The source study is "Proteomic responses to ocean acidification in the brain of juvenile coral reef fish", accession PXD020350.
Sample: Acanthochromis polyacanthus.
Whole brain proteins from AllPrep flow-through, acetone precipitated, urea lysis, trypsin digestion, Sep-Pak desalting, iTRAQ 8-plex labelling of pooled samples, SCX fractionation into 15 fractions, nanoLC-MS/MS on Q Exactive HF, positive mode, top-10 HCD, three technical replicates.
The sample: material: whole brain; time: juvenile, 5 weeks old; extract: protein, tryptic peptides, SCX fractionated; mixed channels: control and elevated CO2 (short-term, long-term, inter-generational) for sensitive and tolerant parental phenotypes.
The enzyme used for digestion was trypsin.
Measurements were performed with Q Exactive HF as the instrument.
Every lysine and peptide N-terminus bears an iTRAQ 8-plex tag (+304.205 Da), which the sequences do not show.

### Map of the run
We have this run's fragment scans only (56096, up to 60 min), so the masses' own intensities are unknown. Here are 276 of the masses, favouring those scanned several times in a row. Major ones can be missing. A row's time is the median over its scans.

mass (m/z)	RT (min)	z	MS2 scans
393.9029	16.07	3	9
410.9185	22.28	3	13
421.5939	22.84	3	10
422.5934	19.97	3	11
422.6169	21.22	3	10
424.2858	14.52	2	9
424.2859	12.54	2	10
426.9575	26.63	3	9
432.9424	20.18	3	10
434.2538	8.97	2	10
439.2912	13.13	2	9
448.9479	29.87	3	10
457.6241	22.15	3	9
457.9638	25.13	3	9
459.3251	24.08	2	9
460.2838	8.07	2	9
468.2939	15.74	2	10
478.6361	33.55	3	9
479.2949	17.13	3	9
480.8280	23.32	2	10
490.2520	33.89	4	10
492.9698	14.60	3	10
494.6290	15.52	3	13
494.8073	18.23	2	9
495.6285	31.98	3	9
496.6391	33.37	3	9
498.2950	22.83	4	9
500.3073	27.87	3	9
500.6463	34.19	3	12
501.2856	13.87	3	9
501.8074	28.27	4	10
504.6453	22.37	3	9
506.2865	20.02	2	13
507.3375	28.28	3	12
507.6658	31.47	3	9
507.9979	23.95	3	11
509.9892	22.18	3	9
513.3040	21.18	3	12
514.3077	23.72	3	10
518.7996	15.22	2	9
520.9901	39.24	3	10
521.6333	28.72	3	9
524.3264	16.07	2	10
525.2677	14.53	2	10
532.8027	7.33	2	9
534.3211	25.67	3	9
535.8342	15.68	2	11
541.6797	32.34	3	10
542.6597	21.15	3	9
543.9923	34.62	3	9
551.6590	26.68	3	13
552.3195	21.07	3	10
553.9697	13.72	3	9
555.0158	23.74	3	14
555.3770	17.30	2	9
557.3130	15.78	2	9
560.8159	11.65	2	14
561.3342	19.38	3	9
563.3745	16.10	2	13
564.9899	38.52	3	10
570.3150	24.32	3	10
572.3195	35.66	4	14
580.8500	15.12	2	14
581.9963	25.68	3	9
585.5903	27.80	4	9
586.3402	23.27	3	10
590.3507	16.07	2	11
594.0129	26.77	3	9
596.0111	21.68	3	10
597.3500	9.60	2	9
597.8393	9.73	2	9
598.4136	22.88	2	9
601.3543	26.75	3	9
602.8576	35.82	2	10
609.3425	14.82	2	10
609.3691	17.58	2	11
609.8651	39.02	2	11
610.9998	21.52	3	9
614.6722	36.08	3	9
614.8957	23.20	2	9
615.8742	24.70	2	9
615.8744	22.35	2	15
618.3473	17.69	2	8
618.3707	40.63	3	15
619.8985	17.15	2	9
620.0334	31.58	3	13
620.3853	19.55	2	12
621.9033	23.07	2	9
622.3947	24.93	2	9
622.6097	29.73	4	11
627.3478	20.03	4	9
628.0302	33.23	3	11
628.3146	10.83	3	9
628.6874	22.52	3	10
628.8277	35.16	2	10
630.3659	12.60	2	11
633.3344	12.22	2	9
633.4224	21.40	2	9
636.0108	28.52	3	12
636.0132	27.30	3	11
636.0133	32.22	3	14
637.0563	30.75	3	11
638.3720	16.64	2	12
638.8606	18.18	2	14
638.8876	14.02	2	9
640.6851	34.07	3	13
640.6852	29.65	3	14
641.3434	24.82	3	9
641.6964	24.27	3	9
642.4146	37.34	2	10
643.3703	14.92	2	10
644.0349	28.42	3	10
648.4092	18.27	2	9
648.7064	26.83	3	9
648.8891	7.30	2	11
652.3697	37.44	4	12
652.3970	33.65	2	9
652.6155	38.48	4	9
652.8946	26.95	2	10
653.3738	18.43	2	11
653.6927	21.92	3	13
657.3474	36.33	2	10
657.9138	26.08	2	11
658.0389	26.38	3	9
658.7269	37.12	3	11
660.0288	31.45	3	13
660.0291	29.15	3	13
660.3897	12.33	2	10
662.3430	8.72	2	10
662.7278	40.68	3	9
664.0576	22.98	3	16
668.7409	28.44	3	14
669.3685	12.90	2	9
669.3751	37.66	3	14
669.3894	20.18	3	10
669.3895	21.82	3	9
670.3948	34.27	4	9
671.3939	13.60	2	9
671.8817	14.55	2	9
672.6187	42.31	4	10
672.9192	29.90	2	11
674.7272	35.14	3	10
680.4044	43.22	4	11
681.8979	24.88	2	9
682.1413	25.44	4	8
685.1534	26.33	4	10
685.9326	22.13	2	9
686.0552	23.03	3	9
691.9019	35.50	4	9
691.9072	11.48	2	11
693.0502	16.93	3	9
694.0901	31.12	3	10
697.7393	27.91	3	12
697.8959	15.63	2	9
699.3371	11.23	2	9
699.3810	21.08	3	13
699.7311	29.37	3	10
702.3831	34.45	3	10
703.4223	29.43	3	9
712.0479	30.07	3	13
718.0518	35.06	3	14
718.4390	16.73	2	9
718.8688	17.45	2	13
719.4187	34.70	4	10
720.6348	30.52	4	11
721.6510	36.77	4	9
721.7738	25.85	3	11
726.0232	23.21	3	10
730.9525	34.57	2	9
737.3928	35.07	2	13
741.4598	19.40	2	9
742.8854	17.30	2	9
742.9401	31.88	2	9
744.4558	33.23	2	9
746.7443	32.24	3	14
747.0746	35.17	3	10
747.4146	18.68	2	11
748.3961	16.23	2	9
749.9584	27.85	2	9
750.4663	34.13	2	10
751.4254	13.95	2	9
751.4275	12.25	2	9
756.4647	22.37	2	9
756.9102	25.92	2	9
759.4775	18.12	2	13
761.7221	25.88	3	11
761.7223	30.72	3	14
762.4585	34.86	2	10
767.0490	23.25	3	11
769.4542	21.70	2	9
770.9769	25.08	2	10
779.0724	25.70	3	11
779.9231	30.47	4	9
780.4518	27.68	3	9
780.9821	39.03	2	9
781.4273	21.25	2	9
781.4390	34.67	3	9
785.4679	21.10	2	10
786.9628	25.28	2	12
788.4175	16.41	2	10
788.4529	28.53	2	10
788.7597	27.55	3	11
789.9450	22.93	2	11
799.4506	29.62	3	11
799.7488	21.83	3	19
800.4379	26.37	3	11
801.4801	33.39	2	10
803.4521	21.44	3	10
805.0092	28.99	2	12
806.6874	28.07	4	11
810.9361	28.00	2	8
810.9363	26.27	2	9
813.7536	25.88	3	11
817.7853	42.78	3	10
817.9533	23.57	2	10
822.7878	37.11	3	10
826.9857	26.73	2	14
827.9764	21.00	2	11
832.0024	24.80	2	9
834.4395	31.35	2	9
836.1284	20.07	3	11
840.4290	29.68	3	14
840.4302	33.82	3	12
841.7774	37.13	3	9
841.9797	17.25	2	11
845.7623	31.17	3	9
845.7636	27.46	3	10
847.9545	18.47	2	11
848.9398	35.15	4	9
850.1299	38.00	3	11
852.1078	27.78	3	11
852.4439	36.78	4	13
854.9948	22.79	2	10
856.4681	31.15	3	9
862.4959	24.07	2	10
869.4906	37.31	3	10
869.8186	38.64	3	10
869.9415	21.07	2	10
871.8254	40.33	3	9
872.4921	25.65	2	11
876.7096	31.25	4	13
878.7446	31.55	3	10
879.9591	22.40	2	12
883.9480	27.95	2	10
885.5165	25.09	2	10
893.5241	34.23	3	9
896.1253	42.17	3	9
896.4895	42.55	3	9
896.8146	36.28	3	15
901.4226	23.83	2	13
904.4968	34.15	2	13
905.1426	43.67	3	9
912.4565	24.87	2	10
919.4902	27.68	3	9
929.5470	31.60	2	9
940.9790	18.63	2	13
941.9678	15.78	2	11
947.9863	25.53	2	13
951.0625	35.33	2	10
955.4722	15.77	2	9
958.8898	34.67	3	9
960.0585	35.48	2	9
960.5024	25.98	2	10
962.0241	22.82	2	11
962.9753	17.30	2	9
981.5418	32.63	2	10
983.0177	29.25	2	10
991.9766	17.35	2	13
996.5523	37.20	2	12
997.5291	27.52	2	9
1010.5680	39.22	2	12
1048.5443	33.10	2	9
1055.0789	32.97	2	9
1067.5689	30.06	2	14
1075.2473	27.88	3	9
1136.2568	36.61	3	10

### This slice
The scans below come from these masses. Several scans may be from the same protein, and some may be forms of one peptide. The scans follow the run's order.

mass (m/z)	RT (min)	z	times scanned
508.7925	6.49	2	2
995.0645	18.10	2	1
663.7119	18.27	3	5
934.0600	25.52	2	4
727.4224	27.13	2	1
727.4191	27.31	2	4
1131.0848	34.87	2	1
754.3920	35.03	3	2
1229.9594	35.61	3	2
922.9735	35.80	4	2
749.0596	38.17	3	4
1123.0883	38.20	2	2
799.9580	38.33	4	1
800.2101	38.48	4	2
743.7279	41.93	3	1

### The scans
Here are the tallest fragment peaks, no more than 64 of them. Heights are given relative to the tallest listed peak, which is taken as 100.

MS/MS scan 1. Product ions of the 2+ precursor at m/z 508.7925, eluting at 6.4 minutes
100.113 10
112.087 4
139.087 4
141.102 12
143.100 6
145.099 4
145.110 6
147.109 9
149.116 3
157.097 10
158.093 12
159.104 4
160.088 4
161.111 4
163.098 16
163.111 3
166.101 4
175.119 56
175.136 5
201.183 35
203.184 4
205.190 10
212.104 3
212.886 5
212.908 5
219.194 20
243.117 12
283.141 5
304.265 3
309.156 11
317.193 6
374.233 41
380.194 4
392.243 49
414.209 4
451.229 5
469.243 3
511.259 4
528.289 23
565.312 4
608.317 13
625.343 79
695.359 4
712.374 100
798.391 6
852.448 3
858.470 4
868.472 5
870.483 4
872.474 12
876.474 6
Proposed peptide: SPPNAAR, probability 0.95
Peak annotations:
immonium R-NH3: 112.087
y1-NH3: 158.093
y1: 175.119
PNA internal: 283.141
PPN internal: 309.156
y3: 317.193
PPNA internal: 380.194
b1: 392.243
y4-NH3: 414.209
PPNAA internal: 451.229
y5-NH3: 511.259
y5: 528.289
y6-NH3: 608.317
y6: 625.343

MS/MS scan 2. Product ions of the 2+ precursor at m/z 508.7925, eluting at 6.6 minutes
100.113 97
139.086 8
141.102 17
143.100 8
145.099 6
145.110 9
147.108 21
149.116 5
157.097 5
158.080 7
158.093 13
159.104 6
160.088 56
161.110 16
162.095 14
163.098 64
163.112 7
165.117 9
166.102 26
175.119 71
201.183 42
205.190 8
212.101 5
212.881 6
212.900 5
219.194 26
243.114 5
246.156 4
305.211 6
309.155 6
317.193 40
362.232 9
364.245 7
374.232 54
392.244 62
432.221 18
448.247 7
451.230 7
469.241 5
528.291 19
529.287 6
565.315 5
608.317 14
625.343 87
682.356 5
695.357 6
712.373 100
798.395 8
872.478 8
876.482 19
Same precursor as scan 1 and at about the same time. Shared peaks include scan 1's b1, y1, y3, y5 and y6.
Proposed peptide: SPPNAAR, probability 0.98
Peak annotations:
y1-NH3: 158.093
y1: 175.119
y2: 246.156
whole tag: 305.211
PPN internal: 309.155
y3: 317.193
a1: 364.245
b1: 392.244
PPNAA internal: 451.230
y5: 528.291
y6-NH3: 608.317
y6: 625.343

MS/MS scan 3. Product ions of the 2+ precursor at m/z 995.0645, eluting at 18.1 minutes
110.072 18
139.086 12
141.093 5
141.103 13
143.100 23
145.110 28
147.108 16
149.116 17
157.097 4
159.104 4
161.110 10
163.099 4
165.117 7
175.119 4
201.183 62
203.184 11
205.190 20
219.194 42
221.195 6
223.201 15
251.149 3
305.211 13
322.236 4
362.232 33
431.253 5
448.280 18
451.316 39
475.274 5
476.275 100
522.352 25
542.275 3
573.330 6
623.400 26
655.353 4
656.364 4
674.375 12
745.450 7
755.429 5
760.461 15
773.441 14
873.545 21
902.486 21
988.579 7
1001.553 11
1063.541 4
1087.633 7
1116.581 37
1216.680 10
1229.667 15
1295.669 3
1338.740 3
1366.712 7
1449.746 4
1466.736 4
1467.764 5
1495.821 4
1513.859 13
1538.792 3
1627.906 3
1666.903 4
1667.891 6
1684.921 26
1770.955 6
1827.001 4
Proposed peptide: GNPTVEVDLHTAK, probability 0.99
Peak annotations:
immonium H: 110.072
LH internal: 251.149
whole tag: 305.211
b1: 362.232
a2: 448.280
y1: 451.316
b2: 476.275
y2: 522.352
b3: 573.330
y3: 623.400
b4-H2O: 656.364
b4: 674.375
a5: 745.450
b5-H2O: 755.429
y4: 760.461
b5: 773.441
y5: 873.545
b6: 902.486
y6: 988.579
b7: 1001.553
y7: 1087.633
b8: 1116.581
y8: 1216.680
b9: 1229.667
b10: 1366.712
b11-H2O: 1449.746
b11: 1467.764
y11-H2O: 1495.821
y11: 1513.859
b12: 1538.792
y12: 1627.906

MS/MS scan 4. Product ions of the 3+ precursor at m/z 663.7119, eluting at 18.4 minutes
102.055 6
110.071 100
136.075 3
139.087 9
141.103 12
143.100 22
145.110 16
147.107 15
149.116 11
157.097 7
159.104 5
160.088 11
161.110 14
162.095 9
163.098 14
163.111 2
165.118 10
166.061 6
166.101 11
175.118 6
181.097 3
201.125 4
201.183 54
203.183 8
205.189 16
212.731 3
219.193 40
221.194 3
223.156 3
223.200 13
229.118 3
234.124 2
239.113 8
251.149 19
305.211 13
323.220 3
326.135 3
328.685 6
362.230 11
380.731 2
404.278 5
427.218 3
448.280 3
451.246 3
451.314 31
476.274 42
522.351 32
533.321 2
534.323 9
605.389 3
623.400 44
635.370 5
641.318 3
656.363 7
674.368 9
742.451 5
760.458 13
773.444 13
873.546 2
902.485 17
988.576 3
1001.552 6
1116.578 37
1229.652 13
The same neutral mass as scan 3, in a different charge state and at about the same time. The peaks in common include scan 3's b8, b9, y1, y2, y3, y4, y5 and y6.
Proposed peptide: GNPTVEVDLHTAK, probability 0.99
Peak annotations:
immonium E: 102.055
immonium H: 110.071
VE internal: 229.118
HT internal: 239.113
LH internal: 251.149
whole tag: 305.211
b1: 362.230
y4++: 380.731
PTVE internal: 427.218
a2: 448.280
y1: 451.314
b2: 476.274
y2: 522.351
y3-H2O: 605.389
y3: 623.400
b4-H2O: 656.363
b4: 674.368
y4-H2O: 742.451
y4: 760.458
b5: 773.444
y5: 873.546
b6: 902.485
y6: 988.576
b7: 1001.552
b8: 1116.578
b9: 1229.652

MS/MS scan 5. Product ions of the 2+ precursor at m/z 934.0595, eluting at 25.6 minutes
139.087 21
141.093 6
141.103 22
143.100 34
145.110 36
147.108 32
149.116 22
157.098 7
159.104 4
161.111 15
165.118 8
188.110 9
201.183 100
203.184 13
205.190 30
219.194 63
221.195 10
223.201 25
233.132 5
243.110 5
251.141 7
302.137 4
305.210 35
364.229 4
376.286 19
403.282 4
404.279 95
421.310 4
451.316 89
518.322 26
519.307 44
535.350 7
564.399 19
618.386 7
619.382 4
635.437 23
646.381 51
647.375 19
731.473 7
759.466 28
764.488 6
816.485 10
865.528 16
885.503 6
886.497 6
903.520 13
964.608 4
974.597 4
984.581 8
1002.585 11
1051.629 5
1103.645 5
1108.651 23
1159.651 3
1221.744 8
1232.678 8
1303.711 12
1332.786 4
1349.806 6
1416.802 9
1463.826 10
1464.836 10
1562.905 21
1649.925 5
Proposed peptide: VNQIGSVTEAIK, probability 0.99
Peak annotations:
NQ internal: 243.110
TEA internal: 302.137
whole tag: 305.210
a1: 376.286
b1: 404.279
y1: 451.316
b2: 518.322
y2: 564.399
a3: 618.386
y3: 635.437
b3: 646.381
a4: 731.473
b4: 759.466
y4: 764.488
b5: 816.485
y5: 865.528
b6-H2O: 885.503
b6-NH3: 886.497
b6: 903.520
y6: 964.608
a7: 974.597
b7-H2O: 984.581
b7: 1002.585
y7: 1051.629
b8: 1103.645
y8: 1108.651
y9: 1221.744
b9: 1232.678
b10: 1303.711
y10-NH3: 1332.786
y10: 1349.806
b11: 1416.802
y11: 1463.826
y11 13C: 1464.836

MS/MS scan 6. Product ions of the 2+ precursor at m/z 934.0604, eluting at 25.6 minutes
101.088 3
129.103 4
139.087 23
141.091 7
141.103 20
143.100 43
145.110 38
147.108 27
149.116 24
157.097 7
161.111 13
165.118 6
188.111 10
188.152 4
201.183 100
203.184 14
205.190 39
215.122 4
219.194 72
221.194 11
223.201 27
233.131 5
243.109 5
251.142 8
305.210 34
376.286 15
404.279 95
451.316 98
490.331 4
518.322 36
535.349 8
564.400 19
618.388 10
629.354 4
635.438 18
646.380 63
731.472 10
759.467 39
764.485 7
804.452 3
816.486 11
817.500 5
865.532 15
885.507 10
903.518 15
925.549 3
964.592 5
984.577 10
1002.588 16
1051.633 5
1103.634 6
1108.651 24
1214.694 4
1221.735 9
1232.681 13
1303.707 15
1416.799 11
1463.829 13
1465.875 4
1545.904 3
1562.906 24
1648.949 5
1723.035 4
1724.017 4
Same precursor as scan 5 and at about the same time. Recurring here: scan 5's y3, y4, y5, y6, y7, y8, y9 and y11.
Proposed peptide: VNQIGSVTEAIK, probability 0.99
Peak annotations:
NQ internal: 243.109
whole tag: 305.210
a1: 376.286
b1: 404.279
y1: 451.316
a2: 490.331
b2: 518.322
y2: 564.400
a3: 618.388
b3-NH3: 629.354
y3: 635.438
b3: 646.380
a4: 731.472
b4: 759.467
y4: 764.485
b5: 816.486
y5: 865.532
b6-H2O: 885.507
b6: 903.518
prec-NH3++: 925.549
y6: 964.592
b7-H2O: 984.577
b7: 1002.588
y7: 1051.633
b8: 1103.634
y8: 1108.651
y9: 1221.735
b9: 1232.681
b10: 1303.707
b11: 1416.799
y11: 1463.829

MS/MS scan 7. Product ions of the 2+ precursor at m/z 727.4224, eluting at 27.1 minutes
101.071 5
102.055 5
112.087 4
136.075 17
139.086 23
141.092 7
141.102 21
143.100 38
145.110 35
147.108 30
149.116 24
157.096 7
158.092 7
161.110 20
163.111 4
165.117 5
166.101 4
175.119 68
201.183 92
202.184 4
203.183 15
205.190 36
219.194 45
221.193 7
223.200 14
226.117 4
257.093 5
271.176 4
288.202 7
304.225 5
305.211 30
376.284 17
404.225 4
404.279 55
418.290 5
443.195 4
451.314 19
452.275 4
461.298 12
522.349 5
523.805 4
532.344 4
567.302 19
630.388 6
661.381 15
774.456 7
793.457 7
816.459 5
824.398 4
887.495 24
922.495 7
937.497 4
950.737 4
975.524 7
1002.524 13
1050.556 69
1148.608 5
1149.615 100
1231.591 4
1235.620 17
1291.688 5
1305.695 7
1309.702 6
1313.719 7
Proposed peptide: VGAELYQTLR, probability 0.99
Peak annotations:
immonium Q: 101.071
immonium E: 102.055
immonium R-NH3: 112.087
immonium Y: 136.075
y1-NH3: 158.092
y1: 175.119
y2-NH3: 271.176
y2: 288.202
whole tag: 305.211
a1: 376.284
b1: 404.279
b2: 461.298
b3: 532.344
b4: 661.381
b5: 774.456
y6: 793.457
y7: 922.495
y8-H2O: 975.524
y9: 1050.556
b8-H2O: 1148.608
b8-NH3: 1149.615
Probably co-isolated: FDAGELITQR (2+, m/z 727.40): y3 404.225, y5 630.388, y7 816.459, y8 887.495, b6 937.497, y9 1002.524

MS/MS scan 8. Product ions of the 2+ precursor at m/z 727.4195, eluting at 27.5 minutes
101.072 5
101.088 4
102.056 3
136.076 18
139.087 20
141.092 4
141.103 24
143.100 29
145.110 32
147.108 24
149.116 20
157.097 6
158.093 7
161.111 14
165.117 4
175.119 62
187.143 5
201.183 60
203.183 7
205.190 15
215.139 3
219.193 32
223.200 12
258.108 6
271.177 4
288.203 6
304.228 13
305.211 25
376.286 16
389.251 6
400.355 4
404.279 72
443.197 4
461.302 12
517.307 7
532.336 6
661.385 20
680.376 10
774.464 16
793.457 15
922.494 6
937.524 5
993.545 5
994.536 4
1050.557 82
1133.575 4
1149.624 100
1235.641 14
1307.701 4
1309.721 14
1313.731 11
Same precursor as scan 7 and at about the same time. Recurring here: that scan's b3, b4, b5, y1, y2, y6, y7 and y9.
Proposed peptide: VGAELYQTLR, probability 0.99
Peak annotations:
immonium Q: 101.072
immonium E: 102.056
immonium Y: 136.076
y1-NH3: 158.093
y1: 175.119
TL-CO internal: 187.143
TL internal: 215.139
GAE internal: 258.108
y2-NH3: 271.177
y2: 288.203
whole tag: 305.211
a1: 376.286
y3: 389.251
b1: 404.279
b2: 461.302
y4: 517.307
b3: 532.336
b4: 661.385
y5: 680.376
b5: 774.464
y6: 793.457
y7: 922.494
b6: 937.524
y8: 993.545
y9: 1050.557
b8-NH3: 1149.624

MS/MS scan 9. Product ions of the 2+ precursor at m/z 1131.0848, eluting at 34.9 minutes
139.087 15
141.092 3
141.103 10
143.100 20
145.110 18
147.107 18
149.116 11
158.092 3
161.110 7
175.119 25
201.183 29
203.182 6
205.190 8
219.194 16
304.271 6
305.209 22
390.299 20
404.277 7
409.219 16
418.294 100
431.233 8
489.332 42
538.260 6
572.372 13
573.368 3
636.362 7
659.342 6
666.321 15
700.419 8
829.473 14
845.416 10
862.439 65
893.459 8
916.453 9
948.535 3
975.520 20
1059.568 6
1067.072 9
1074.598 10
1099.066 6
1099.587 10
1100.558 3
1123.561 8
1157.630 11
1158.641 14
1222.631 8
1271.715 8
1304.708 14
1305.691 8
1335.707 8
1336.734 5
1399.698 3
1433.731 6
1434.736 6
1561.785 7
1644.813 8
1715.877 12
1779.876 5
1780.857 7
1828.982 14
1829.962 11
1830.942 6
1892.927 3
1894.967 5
Proposed peptide: LAM(+15.99)QEFM(+15.99)VLPVGAESFR, probability 0.99
Peak annotations:
y1-NH3: 158.092
y1: 175.119
whole tag: 305.209
a1: 390.299
y3: 409.219
b1: 418.294
b2: 489.332
y4: 538.260
b3-CH4SO: 572.372
b3: 636.362
y6: 666.321
b5-CH4SO: 829.473
y8-NH3: 845.416
y8: 862.439
b5: 893.459
y9: 975.520
y10: 1074.598
y11-CH4SO: 1157.630
y11-CH4SO 13C: 1158.641
y13-CH4SO: 1433.731
y13-CH4SO 13C: 1434.736
y14-CH4SO: 1561.785
y16-CH4SO: 1779.876

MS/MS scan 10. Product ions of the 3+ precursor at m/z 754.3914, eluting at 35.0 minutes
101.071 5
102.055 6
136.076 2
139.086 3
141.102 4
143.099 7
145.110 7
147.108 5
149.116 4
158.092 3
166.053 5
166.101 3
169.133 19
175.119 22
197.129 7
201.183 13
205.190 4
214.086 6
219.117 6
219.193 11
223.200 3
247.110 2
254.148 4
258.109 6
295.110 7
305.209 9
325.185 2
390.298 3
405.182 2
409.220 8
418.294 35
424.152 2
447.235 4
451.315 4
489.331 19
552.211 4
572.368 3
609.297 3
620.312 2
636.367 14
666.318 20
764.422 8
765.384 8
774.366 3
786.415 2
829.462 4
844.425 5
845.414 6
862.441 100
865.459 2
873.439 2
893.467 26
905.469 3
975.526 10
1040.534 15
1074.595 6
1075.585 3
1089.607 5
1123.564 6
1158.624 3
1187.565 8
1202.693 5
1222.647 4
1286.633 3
Same neutral mass as scan 9, in a different charge state and at about the same time. Recurring here: scan 9's b3, b5, y1, y3, y6, y8, y9 and y10.
Proposed peptide: LAM(+15.99)QEFM(+15.99)VLPVGAESFR, probability 0.99
Peak annotations:
immonium Q: 101.071
immonium E: 102.055
y1-NH3: 158.092
PV-CO internal: 169.133
y1: 175.119
PV internal: 197.129
M(+15.99)V-CO internal: 219.117
M(+15.99)V internal: 247.110
PVG internal: 254.148
QE internal: 258.109
FM(+15.99) internal: 295.110
whole tag: 305.209
PVGA internal: 325.185
a1: 390.298
y3: 409.220
b1: 418.294
EFM(+15.99) internal: 424.152
b2: 489.331
M(+15.99)QEF internal: 552.211
b3-CH4SO: 572.368
y5: 609.297
b3: 636.367
y6: 666.318
b4: 764.422
y7: 765.384
y8-H2O: 844.425
y8-NH3: 845.414
y8: 862.441
b5: 893.467
y9: 975.526
b6: 1040.534
y10: 1074.595
b7-CH4SO: 1123.564
b7: 1187.565
b8-CH4SO: 1222.647
b8: 1286.633

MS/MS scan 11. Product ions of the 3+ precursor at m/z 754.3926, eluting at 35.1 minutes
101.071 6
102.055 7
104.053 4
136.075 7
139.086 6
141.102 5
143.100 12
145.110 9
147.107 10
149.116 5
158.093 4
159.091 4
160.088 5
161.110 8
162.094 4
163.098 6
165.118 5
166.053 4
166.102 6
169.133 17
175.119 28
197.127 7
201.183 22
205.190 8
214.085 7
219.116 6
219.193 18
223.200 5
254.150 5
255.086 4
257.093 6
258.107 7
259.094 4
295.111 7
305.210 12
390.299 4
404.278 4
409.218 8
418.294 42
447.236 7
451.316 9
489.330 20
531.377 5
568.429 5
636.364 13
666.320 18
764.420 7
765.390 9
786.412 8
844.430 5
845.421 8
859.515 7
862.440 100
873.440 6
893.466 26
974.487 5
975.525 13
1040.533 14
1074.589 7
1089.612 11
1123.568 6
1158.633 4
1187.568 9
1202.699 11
The same neutral mass as scan 9, at another charge and at about the same time. The peaks in common include that scan's b3, b5, y1, y3, y6, y8, y9 and y10.
Proposed peptide: LAM(+15.99)QEFM(+15.99)VLPVGAESFR, probability 0.99
Peak annotations:
immonium Q: 101.071
immonium E: 102.055
immonium M: 104.053
y1-NH3: 158.093
PV-CO internal: 169.133
y1: 175.119
PV internal: 197.127
PVG internal: 254.150
QE internal: 258.107
FM(+15.99) internal: 295.111
whole tag: 305.210
a1: 390.299
y3: 409.218
b1: 418.294
b2: 489.330
b3: 636.364
y6: 666.320
b4: 764.420
y7: 765.390
y8-H2O: 844.430
y8-NH3: 845.421
y8: 862.440
b5: 893.466
y9: 975.525
b6: 1040.533
y10: 1074.589
b7-CH4SO: 1123.568
b7: 1187.568

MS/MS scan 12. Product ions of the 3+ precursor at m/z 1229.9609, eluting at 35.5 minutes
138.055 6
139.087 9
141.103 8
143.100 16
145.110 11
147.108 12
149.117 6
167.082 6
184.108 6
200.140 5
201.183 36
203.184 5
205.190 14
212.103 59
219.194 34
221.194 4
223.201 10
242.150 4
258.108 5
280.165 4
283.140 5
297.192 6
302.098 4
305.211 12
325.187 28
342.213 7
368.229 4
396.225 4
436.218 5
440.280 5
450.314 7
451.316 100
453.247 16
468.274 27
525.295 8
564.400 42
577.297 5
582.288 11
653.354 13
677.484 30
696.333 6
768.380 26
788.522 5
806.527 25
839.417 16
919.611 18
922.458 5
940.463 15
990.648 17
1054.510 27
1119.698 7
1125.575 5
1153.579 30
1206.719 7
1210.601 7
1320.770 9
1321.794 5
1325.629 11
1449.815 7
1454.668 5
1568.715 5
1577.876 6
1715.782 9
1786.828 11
Proposed peptide: YGQDATNVGDEGGFAPNIQENSEALELIK, probability 0.99
Peak annotations:
PN-CO internal: 184.108
PN internal: 212.103
IQ internal: 242.150
QE internal: 258.108
APN internal: 283.140
GDE internal: 302.098
whole tag: 305.211
PNI internal: 325.187
APNI internal: 396.225
a1: 440.280
y1: 451.316
PNIQ internal: 453.247
b1: 468.274
b2: 525.295
y2: 564.400
PNIQE internal: 582.288
b3: 653.354
y3: 677.484
PNIQEN internal: 696.333
b4: 768.380
y4-H2O: 788.522
y4: 806.527
b5: 839.417
y5: 919.611
b6-H2O: 922.458
b6: 940.463
y6: 990.648
b7: 1054.510
y7: 1119.698
a8: 1125.575
b8: 1153.579
y8: 1206.719
b9: 1210.601
y9: 1320.770
b10: 1325.629
y10: 1449.815
b11: 1454.668
b13: 1568.715
y11: 1577.876
b14: 1715.782
b15: 1786.828

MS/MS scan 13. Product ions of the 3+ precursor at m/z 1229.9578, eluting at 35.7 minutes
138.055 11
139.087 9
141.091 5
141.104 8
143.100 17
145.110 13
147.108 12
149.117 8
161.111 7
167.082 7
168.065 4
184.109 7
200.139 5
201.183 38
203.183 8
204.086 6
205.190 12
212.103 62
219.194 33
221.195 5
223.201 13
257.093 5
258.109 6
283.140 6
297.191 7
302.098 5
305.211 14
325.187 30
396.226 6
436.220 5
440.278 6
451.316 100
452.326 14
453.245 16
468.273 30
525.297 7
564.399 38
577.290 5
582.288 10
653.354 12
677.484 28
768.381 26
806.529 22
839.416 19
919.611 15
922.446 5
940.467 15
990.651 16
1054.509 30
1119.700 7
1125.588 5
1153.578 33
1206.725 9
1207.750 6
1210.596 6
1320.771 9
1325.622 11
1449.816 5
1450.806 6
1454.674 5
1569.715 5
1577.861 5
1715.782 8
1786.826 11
The same precursor as scan 12 and at about the same time. Shared peaks include that scan's y4, y5, y6, y7, y8, y9, y10 and y11.
Proposed peptide: YGQDATNVGDEGGFAPNIQENSEALELIK, probability 0.99
Peak annotations:
PN-CO internal: 184.109
PN internal: 212.103
QE internal: 258.109
APN internal: 283.140
GDE internal: 302.098
whole tag: 305.211
PNI internal: 325.187
APNI internal: 396.226
a1: 440.278
y1: 451.316
PNIQ internal: 453.245
b1: 468.273
b2: 525.297
y2: 564.399
PNIQE internal: 582.288
b3: 653.354
y3: 677.484
b4: 768.381
y4: 806.529
b5: 839.416
y5: 919.611
b6-H2O: 922.446
b6: 940.467
y6: 990.651
b7: 1054.509
y7: 1119.700
a8: 1125.588
b8: 1153.578
y8: 1206.725
b9: 1210.596
y9: 1320.771
b10: 1325.622
y10: 1449.816
b11: 1454.674
y11: 1577.861
b14: 1715.782
b15: 1786.826

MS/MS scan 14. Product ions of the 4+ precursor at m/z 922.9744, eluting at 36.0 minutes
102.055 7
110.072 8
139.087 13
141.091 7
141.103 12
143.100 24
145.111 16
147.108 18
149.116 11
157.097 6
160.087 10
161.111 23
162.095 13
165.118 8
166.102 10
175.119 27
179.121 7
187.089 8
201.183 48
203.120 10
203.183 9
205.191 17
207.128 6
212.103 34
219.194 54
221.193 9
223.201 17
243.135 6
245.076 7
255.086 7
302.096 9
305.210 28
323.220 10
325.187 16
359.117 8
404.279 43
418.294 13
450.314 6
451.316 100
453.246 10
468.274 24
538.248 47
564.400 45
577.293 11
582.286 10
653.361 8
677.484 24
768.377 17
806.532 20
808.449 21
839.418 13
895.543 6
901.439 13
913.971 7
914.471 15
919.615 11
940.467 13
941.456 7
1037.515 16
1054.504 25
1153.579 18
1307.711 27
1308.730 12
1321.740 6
Proposed peptide: YGQDATNVGDEGGFAPNIQENSEALELIK with an M+1 precursor, probability 0.65; or YGQDATNVGDEGGFAPNIQEN(+0.98)SEALELIK, probability 0.15; or anything else, probability 0.20
Either deamidation, or the instrument picked a heavier isotope.
Peak annotations (top candidate):
immonium E: 102.055
GDE internal: 302.096
whole tag: 305.210
PNI internal: 325.187
GDEG internal: 359.117
y1: 451.316
PNIQ internal: 453.246
b1: 468.274
y2: 564.400
PNIQE internal: 582.286
b3: 653.361
y3: 677.484
b4: 768.377
y4: 806.532
b5: 839.418
y5: 919.615
b6: 940.467
b7: 1054.504
b8: 1153.579

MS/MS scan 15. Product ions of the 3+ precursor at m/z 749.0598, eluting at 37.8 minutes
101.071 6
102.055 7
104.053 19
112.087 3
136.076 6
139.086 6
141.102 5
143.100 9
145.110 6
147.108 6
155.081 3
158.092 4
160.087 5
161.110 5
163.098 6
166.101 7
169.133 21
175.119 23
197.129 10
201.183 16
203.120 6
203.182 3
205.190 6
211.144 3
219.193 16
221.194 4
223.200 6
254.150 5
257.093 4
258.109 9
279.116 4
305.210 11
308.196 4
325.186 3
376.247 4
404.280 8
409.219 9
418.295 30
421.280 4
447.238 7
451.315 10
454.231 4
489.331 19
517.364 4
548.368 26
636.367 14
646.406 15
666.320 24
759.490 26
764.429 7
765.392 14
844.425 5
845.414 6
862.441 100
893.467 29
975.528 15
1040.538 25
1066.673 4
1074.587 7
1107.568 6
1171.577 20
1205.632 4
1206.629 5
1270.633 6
Against scan 10, the neutral mass is about 15.99 Da lighter. Recurring here: that scan's b6, y1, y3, y6, y7, y8, y9 and y10. Shifted by that mass: scan 10's b7 to 1171.577, b8 to 1270.633.
Proposed peptide: LAM(+15.99)QEFMVLPVGAESFR, probability 0.99
Peak annotations:
immonium Q: 101.071
immonium E: 102.055
immonium M: 104.053
immonium R-NH3: 112.087
y1-NH3: 158.092
PV-CO internal: 169.133
y1: 175.119
PV internal: 197.129
LP internal: 211.144
PVG internal: 254.150
QE internal: 258.109
FM internal: 279.116
whole tag: 305.210
PVGA internal: 325.186
y3: 409.219
b1: 418.295
PVGAE internal: 454.231
b2: 489.331
b3: 636.367
y6: 666.320
b4: 764.429
y7: 765.392
y8-H2O: 844.425
y8-NH3: 845.414
y8: 862.441
b5: 893.467
y9: 975.528
b6: 1040.538
y10: 1074.587
b7: 1171.577
y11: 1205.632
y11 13C: 1206.629
b8: 1270.633

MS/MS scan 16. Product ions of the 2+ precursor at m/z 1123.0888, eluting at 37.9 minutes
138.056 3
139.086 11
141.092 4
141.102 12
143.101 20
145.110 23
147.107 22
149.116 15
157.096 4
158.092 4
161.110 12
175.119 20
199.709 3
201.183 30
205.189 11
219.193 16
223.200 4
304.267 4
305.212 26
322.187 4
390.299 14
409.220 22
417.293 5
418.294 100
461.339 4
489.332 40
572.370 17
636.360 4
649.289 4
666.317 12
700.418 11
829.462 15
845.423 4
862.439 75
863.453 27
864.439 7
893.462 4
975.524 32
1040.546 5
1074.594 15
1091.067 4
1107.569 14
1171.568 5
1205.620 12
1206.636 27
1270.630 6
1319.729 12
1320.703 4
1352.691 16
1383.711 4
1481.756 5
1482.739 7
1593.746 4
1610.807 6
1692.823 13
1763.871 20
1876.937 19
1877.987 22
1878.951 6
The same neutral mass as scan 15, in a different charge state and at about the same time. Shared peaks include that scan's b8, y1, y3, y6, y8, y9, y10 and y11.
Proposed peptide: LAM(+15.99)QEFMVLPVGAESFR, probability 0.99
Peak annotations:
VG internal: 157.096
y1-NH3: 158.092
y1: 175.119
whole tag: 305.212
y2: 322.187
a1: 390.299
y3: 409.220
b1: 418.294
a2: 461.339
b2: 489.332
b3-CH4SO: 572.370
b3: 636.360
y6-NH3: 649.289
y6: 666.317
y8-NH3: 845.423
y8: 862.439
b5: 893.462
y9: 975.524
b6: 1040.546
y10: 1074.594
b7-CH4SO: 1107.569
b7: 1171.568
y11: 1205.620
b8-CH4SO: 1206.636
b8: 1270.630
b9-CH4SO: 1319.729
y12: 1352.691
b9: 1383.711
y13: 1481.756
y16-CH4SO: 1763.871

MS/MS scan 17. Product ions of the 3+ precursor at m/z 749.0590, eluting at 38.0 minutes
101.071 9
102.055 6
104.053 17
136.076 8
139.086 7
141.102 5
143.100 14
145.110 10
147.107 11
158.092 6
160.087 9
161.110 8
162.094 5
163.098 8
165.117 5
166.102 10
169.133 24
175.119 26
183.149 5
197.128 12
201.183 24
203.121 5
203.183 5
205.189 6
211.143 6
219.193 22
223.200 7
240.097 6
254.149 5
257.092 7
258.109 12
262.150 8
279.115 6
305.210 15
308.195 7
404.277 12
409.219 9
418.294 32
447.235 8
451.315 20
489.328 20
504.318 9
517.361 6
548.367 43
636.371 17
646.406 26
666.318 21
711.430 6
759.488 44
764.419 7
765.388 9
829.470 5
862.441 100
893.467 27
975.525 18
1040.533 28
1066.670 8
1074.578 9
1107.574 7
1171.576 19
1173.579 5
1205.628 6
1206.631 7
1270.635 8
The same precursor as scan 15 and at about the same time. Shared peaks include scan 15's y1, y3, y6, y7, y8, y9, y10 and y11.
Proposed peptide: LAM(+15.99)QEFMVLPVGAESFR, probability 0.99
Peak annotations:
immonium Q: 101.071
immonium E: 102.055
immonium M: 104.053
y1-NH3: 158.092
PV-CO internal: 169.133
y1: 175.119
LP-CO internal: 183.149
PV internal: 197.128
LP internal: 211.143
QE-H2O internal: 240.097
PVG internal: 254.149
QE internal: 258.109
FM internal: 279.115
whole tag: 305.210
y3: 409.219
b1: 418.294
b2: 489.328
b3: 636.371
y6: 666.318
b4: 764.419
y7: 765.388
b5-CH4SO: 829.470
y8: 862.441
b5: 893.467
y9: 975.525
b6: 1040.533
y10: 1074.578
b7-CH4SO: 1107.574
b7: 1171.576
y11: 1205.628
y11 13C: 1206.631
b8: 1270.635

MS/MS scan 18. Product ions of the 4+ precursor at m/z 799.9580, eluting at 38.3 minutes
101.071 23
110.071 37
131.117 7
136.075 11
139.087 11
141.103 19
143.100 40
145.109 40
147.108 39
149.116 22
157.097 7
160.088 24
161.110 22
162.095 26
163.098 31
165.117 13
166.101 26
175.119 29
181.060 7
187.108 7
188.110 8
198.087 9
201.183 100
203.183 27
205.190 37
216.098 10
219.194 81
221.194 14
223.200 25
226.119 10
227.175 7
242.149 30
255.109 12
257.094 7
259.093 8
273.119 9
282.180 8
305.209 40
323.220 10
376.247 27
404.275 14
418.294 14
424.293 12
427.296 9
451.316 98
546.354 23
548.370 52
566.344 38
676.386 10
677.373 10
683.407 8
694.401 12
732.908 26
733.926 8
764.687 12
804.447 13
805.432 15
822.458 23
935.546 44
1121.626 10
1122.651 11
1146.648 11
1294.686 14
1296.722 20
Proposed peptide: AVAHINDTLGPALIQSGISVLQQDK, probability 0.90
Peak annotations:
immonium Q: 101.071
immonium H: 110.071
GPA internal: 226.119
QSG-H2O internal: 255.109
QSG internal: 273.119
PAL internal: 282.180
whole tag: 305.209
b1: 376.247
y1: 451.316
b3: 546.354
y2: 566.344
y3-H2O: 676.386
y3-NH3: 677.373
b4: 683.407
y3: 694.401
b12++: 732.908
y4-H2O: 804.447
y4-NH3: 805.432
y4: 822.458
y5: 935.546
y7: 1121.626
b20-H2O++: 1122.651
b10: 1296.722

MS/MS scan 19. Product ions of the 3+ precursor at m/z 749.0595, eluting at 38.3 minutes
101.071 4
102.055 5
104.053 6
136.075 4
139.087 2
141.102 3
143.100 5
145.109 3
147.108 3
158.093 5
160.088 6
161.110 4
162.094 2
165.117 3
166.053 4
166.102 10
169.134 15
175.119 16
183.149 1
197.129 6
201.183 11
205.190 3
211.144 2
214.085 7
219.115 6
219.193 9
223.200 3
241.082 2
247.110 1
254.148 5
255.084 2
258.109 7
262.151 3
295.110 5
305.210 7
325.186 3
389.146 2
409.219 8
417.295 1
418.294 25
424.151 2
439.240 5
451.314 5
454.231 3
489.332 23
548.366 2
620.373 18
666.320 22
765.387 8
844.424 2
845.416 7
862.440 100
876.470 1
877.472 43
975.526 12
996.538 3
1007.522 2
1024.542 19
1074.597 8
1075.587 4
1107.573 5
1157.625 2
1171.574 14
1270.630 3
The same precursor as scan 15. A modification may sit on another residue here, which would move the fragments between the two sites. Shared peaks include that scan's b7, y1, y3, y6, y7, y8, y9 and y10.
Proposed peptide: LAMQEFM(+15.99)VLPVGAESFR, probability 0.99
Peak annotations:
immonium Q: 101.071
immonium E: 102.055
immonium M: 104.053
y1-NH3: 158.093
PV-CO internal: 169.134
y1: 175.119
LP-CO internal: 183.149
PV internal: 197.129
LP internal: 211.144
M(+15.99)V-CO internal: 219.115
M(+15.99)V internal: 247.110
PVG internal: 254.148
QE internal: 258.109
FM(+15.99) internal: 295.110
whole tag: 305.210
PVGA internal: 325.186
MQE internal: 389.146
y3: 409.219
b1: 418.294
EFM(+15.99) internal: 424.151
PVGAE internal: 454.231
b2: 489.332
b3: 620.373
y6: 666.320
y7: 765.387
y8-H2O: 844.424
y8-NH3: 845.416
y8: 862.440
b5: 877.472
y9: 975.526
b6-NH3: 1007.522
b6: 1024.542
y10: 1074.597
b7-CH4SO: 1107.573
y11-CH4SO: 1157.625
b7: 1171.574

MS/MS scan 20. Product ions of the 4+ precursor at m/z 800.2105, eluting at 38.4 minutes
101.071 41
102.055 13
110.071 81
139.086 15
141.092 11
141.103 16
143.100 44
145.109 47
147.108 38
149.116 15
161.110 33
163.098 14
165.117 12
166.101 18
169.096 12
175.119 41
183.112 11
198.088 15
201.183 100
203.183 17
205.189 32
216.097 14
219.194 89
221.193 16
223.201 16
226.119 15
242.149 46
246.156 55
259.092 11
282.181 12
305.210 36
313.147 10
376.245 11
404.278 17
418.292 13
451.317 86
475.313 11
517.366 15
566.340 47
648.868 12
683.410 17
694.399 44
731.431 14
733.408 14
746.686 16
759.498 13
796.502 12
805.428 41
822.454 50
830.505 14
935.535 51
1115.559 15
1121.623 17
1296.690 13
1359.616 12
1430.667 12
Proposed peptide: AVAHINDTLGPALIQSGISVLQQDK with an M+1 precursor, probability 0.85; or anything else, probability 0.15
Peak annotations:
immonium Q: 101.071
immonium H: 110.071
GPA internal: 226.119
PAL internal: 282.181
whole tag: 305.210
b1: 376.245
y1: 451.317
b2: 475.313
y2: 566.340
b10++: 648.868
b4: 683.410
y3: 694.399
b5: 796.502
y4-NH3: 805.428
y4: 822.454
y5: 935.535
y7: 1121.623
b10: 1296.690

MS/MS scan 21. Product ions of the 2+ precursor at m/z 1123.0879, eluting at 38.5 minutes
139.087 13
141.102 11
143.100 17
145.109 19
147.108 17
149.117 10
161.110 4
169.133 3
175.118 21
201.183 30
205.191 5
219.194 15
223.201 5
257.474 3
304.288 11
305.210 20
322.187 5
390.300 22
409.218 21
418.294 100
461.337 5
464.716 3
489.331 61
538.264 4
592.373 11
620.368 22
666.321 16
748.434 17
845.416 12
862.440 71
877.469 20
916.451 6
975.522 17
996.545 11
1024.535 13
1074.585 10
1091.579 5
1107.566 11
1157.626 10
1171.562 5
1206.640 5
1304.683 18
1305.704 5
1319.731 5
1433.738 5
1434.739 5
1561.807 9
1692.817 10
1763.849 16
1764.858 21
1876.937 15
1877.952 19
The same precursor as scan 16. A modification may sit on another residue here, which would move the fragments between the two sites. The peaks in common include that scan's b7, y1, y2, y3, y6, y8, y9 and y10.
Proposed peptide: LAMQEFM(+15.99)VLPVGAESFR, probability 0.99
Peak annotations:
y1: 175.118
whole tag: 305.210
y2: 322.187
a1: 390.300
y3: 409.218
b1: 418.294
a2: 461.337
b2: 489.331
y4: 538.264
a3: 592.373
b3: 620.368
y6: 666.321
b4: 748.434
y8-NH3: 845.416
y8: 862.440
b5: 877.469
y9: 975.522
a6: 996.545
b6: 1024.535
y10: 1074.585
y11-CH4SO: 1157.626
b7: 1171.562
b8-CH4SO: 1206.640
b9-CH4SO: 1319.731
y13-CH4SO: 1433.738
y13-CH4SO 13C: 1434.739

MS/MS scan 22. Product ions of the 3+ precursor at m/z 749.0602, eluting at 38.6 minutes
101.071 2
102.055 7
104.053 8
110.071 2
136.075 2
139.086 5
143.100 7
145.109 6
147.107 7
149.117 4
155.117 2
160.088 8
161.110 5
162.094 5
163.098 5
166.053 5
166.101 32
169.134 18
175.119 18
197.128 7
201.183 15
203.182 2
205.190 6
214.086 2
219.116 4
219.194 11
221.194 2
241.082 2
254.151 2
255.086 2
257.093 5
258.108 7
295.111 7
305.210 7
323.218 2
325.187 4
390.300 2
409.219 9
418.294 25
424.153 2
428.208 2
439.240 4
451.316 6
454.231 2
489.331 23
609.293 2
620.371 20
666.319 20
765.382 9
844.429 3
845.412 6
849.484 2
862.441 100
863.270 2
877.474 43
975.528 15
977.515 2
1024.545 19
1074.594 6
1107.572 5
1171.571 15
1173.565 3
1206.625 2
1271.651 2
The same precursor as scan 15. A modification may sit on another residue here, which would move the fragments between the two sites. The peaks in common include scan 15's b7, y1, y3, y6, y7, y8, y9 and y10.
Proposed peptide: LAMQEFM(+15.99)VLPVGAESFR, probability 0.99
Peak annotations:
immonium Q: 101.071
immonium E: 102.055
immonium M: 104.053
PV-CO internal: 169.134
y1: 175.119
PV internal: 197.128
PVG internal: 254.151
QE internal: 258.108
FM(+15.99) internal: 295.111
whole tag: 305.210
PVGA internal: 325.187
a1: 390.300
y3: 409.219
b1: 418.294
EFM(+15.99) internal: 424.153
PVGAE internal: 454.231
b2: 489.331
y5: 609.293
b3: 620.371
y6: 666.319
y7: 765.382
y8-H2O: 844.429
y8-NH3: 845.412
a5: 849.484
y8: 862.441
b5: 877.474
y9: 975.528
b6: 1024.545
y10: 1074.594
b7-CH4SO: 1107.572
b7: 1171.571

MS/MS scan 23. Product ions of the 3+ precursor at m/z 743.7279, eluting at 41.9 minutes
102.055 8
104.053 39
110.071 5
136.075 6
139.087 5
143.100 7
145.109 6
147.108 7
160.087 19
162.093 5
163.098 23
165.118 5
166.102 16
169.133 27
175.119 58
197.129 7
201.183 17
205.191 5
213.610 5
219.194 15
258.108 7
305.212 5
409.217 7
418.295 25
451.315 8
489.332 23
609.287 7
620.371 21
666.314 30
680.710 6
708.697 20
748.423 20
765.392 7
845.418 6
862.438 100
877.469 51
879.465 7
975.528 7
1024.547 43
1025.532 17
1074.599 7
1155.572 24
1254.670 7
Compared with scan 17, the neutral mass is about 15.99 Da lighter. The peaks in common include that scan's b2, y1, y3, y6, y7, y8, y9 and y10. Moved by the same mass: scan 17's b3 to 620.371, b4 to 748.423, b5 to 877.469, b6 to 1024.547, b7 to 1155.572.
Proposed peptide: LAMQEFMVLPVGAESFR, probability 0.99
Peak annotations:
immonium E: 102.055
immonium M: 104.053
PV-CO internal: 169.133
y1: 175.119
PV internal: 197.129
QE internal: 258.108
whole tag: 305.212
y3: 409.217
b1: 418.295
b2: 489.332
y5: 609.287
b3: 620.371
y6: 666.314
b4: 748.423
y7: 765.392
y8-NH3: 845.418
y8: 862.438
b5: 877.469
y9: 975.528
b6: 1024.547
y10: 1074.599
b7: 1155.572
b8: 1254.670

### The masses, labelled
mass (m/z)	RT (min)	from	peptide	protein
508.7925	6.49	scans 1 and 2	SPPNAAR	phosphopyruvate hydratase (A0A3Q1HJW2)
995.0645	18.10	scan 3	GNPTVEVDLHTAK	phosphopyruvate hydratase (A0A3Q1HJW2)
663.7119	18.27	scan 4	GNPTVEVDLHTAK	phosphopyruvate hydratase (A0A3Q1HJW2)
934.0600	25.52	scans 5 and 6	VNQIGSVTEAIK	phosphopyruvate hydratase (A0A3Q1HJW2)
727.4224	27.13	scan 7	VGAELYQTLR	phosphopyruvate hydratase (A0A3Q1HJW2)
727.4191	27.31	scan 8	VGAELYQTLR	phosphopyruvate hydratase (A0A3Q1HJW2)
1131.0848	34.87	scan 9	LAM(+15.99)QEFM(+15.99)VLPVGAESFR	phosphopyruvate hydratase (A0A3Q1HJW2)
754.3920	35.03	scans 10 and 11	LAM(+15.99)QEFM(+15.99)VLPVGAESFR	phosphopyruvate hydratase (A0A3Q1HJW2)
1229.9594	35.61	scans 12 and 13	YGQDATNVGDEGGFAPNIQENSEALELIK	phosphopyruvate hydratase (A0A3Q1HJW2)
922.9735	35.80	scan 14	YGQDATNVGDEGGFAPNIQENSEALELIK with an M+1 precursor (uncertain)	phosphopyruvate hydratase (A0A3Q1HJW2)
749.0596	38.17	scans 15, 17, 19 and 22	LAMQEFM(+15.99)VLPVGAESFR	phosphopyruvate hydratase (A0A3Q1HJW2)
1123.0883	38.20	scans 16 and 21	LAMQEFM(+15.99)VLPVGAESFR	phosphopyruvate hydratase (A0A3Q1HJW2)
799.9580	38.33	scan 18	AVAHINDTLGPALIQSGISVLQQDK	phosphopyruvate hydratase (A0A3Q1HJW2)
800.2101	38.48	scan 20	AVAHINDTLGPALIQSGISVLQQDK with an M+1 precursor	phosphopyruvate hydratase (A0A3Q1HJW2)
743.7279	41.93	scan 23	LAMQEFMVLPVGAESFR	phosphopyruvate hydratase (A0A3Q1HJW2)

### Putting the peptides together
- Scans 1, 2, 3, 4, 5, 6, 7, 8, 9, 10, 11, 12, 13, 14, 15, 16, 17, 18, 19, 20, 21, 22 and 23: 7 peptides of phosphopyruvate hydratase (A0A3Q1HJW2). These scans cover residues 42-54, 91-115, 189-205, 210-219, 226-254, 289-295 and 370-381 of its 460 residues.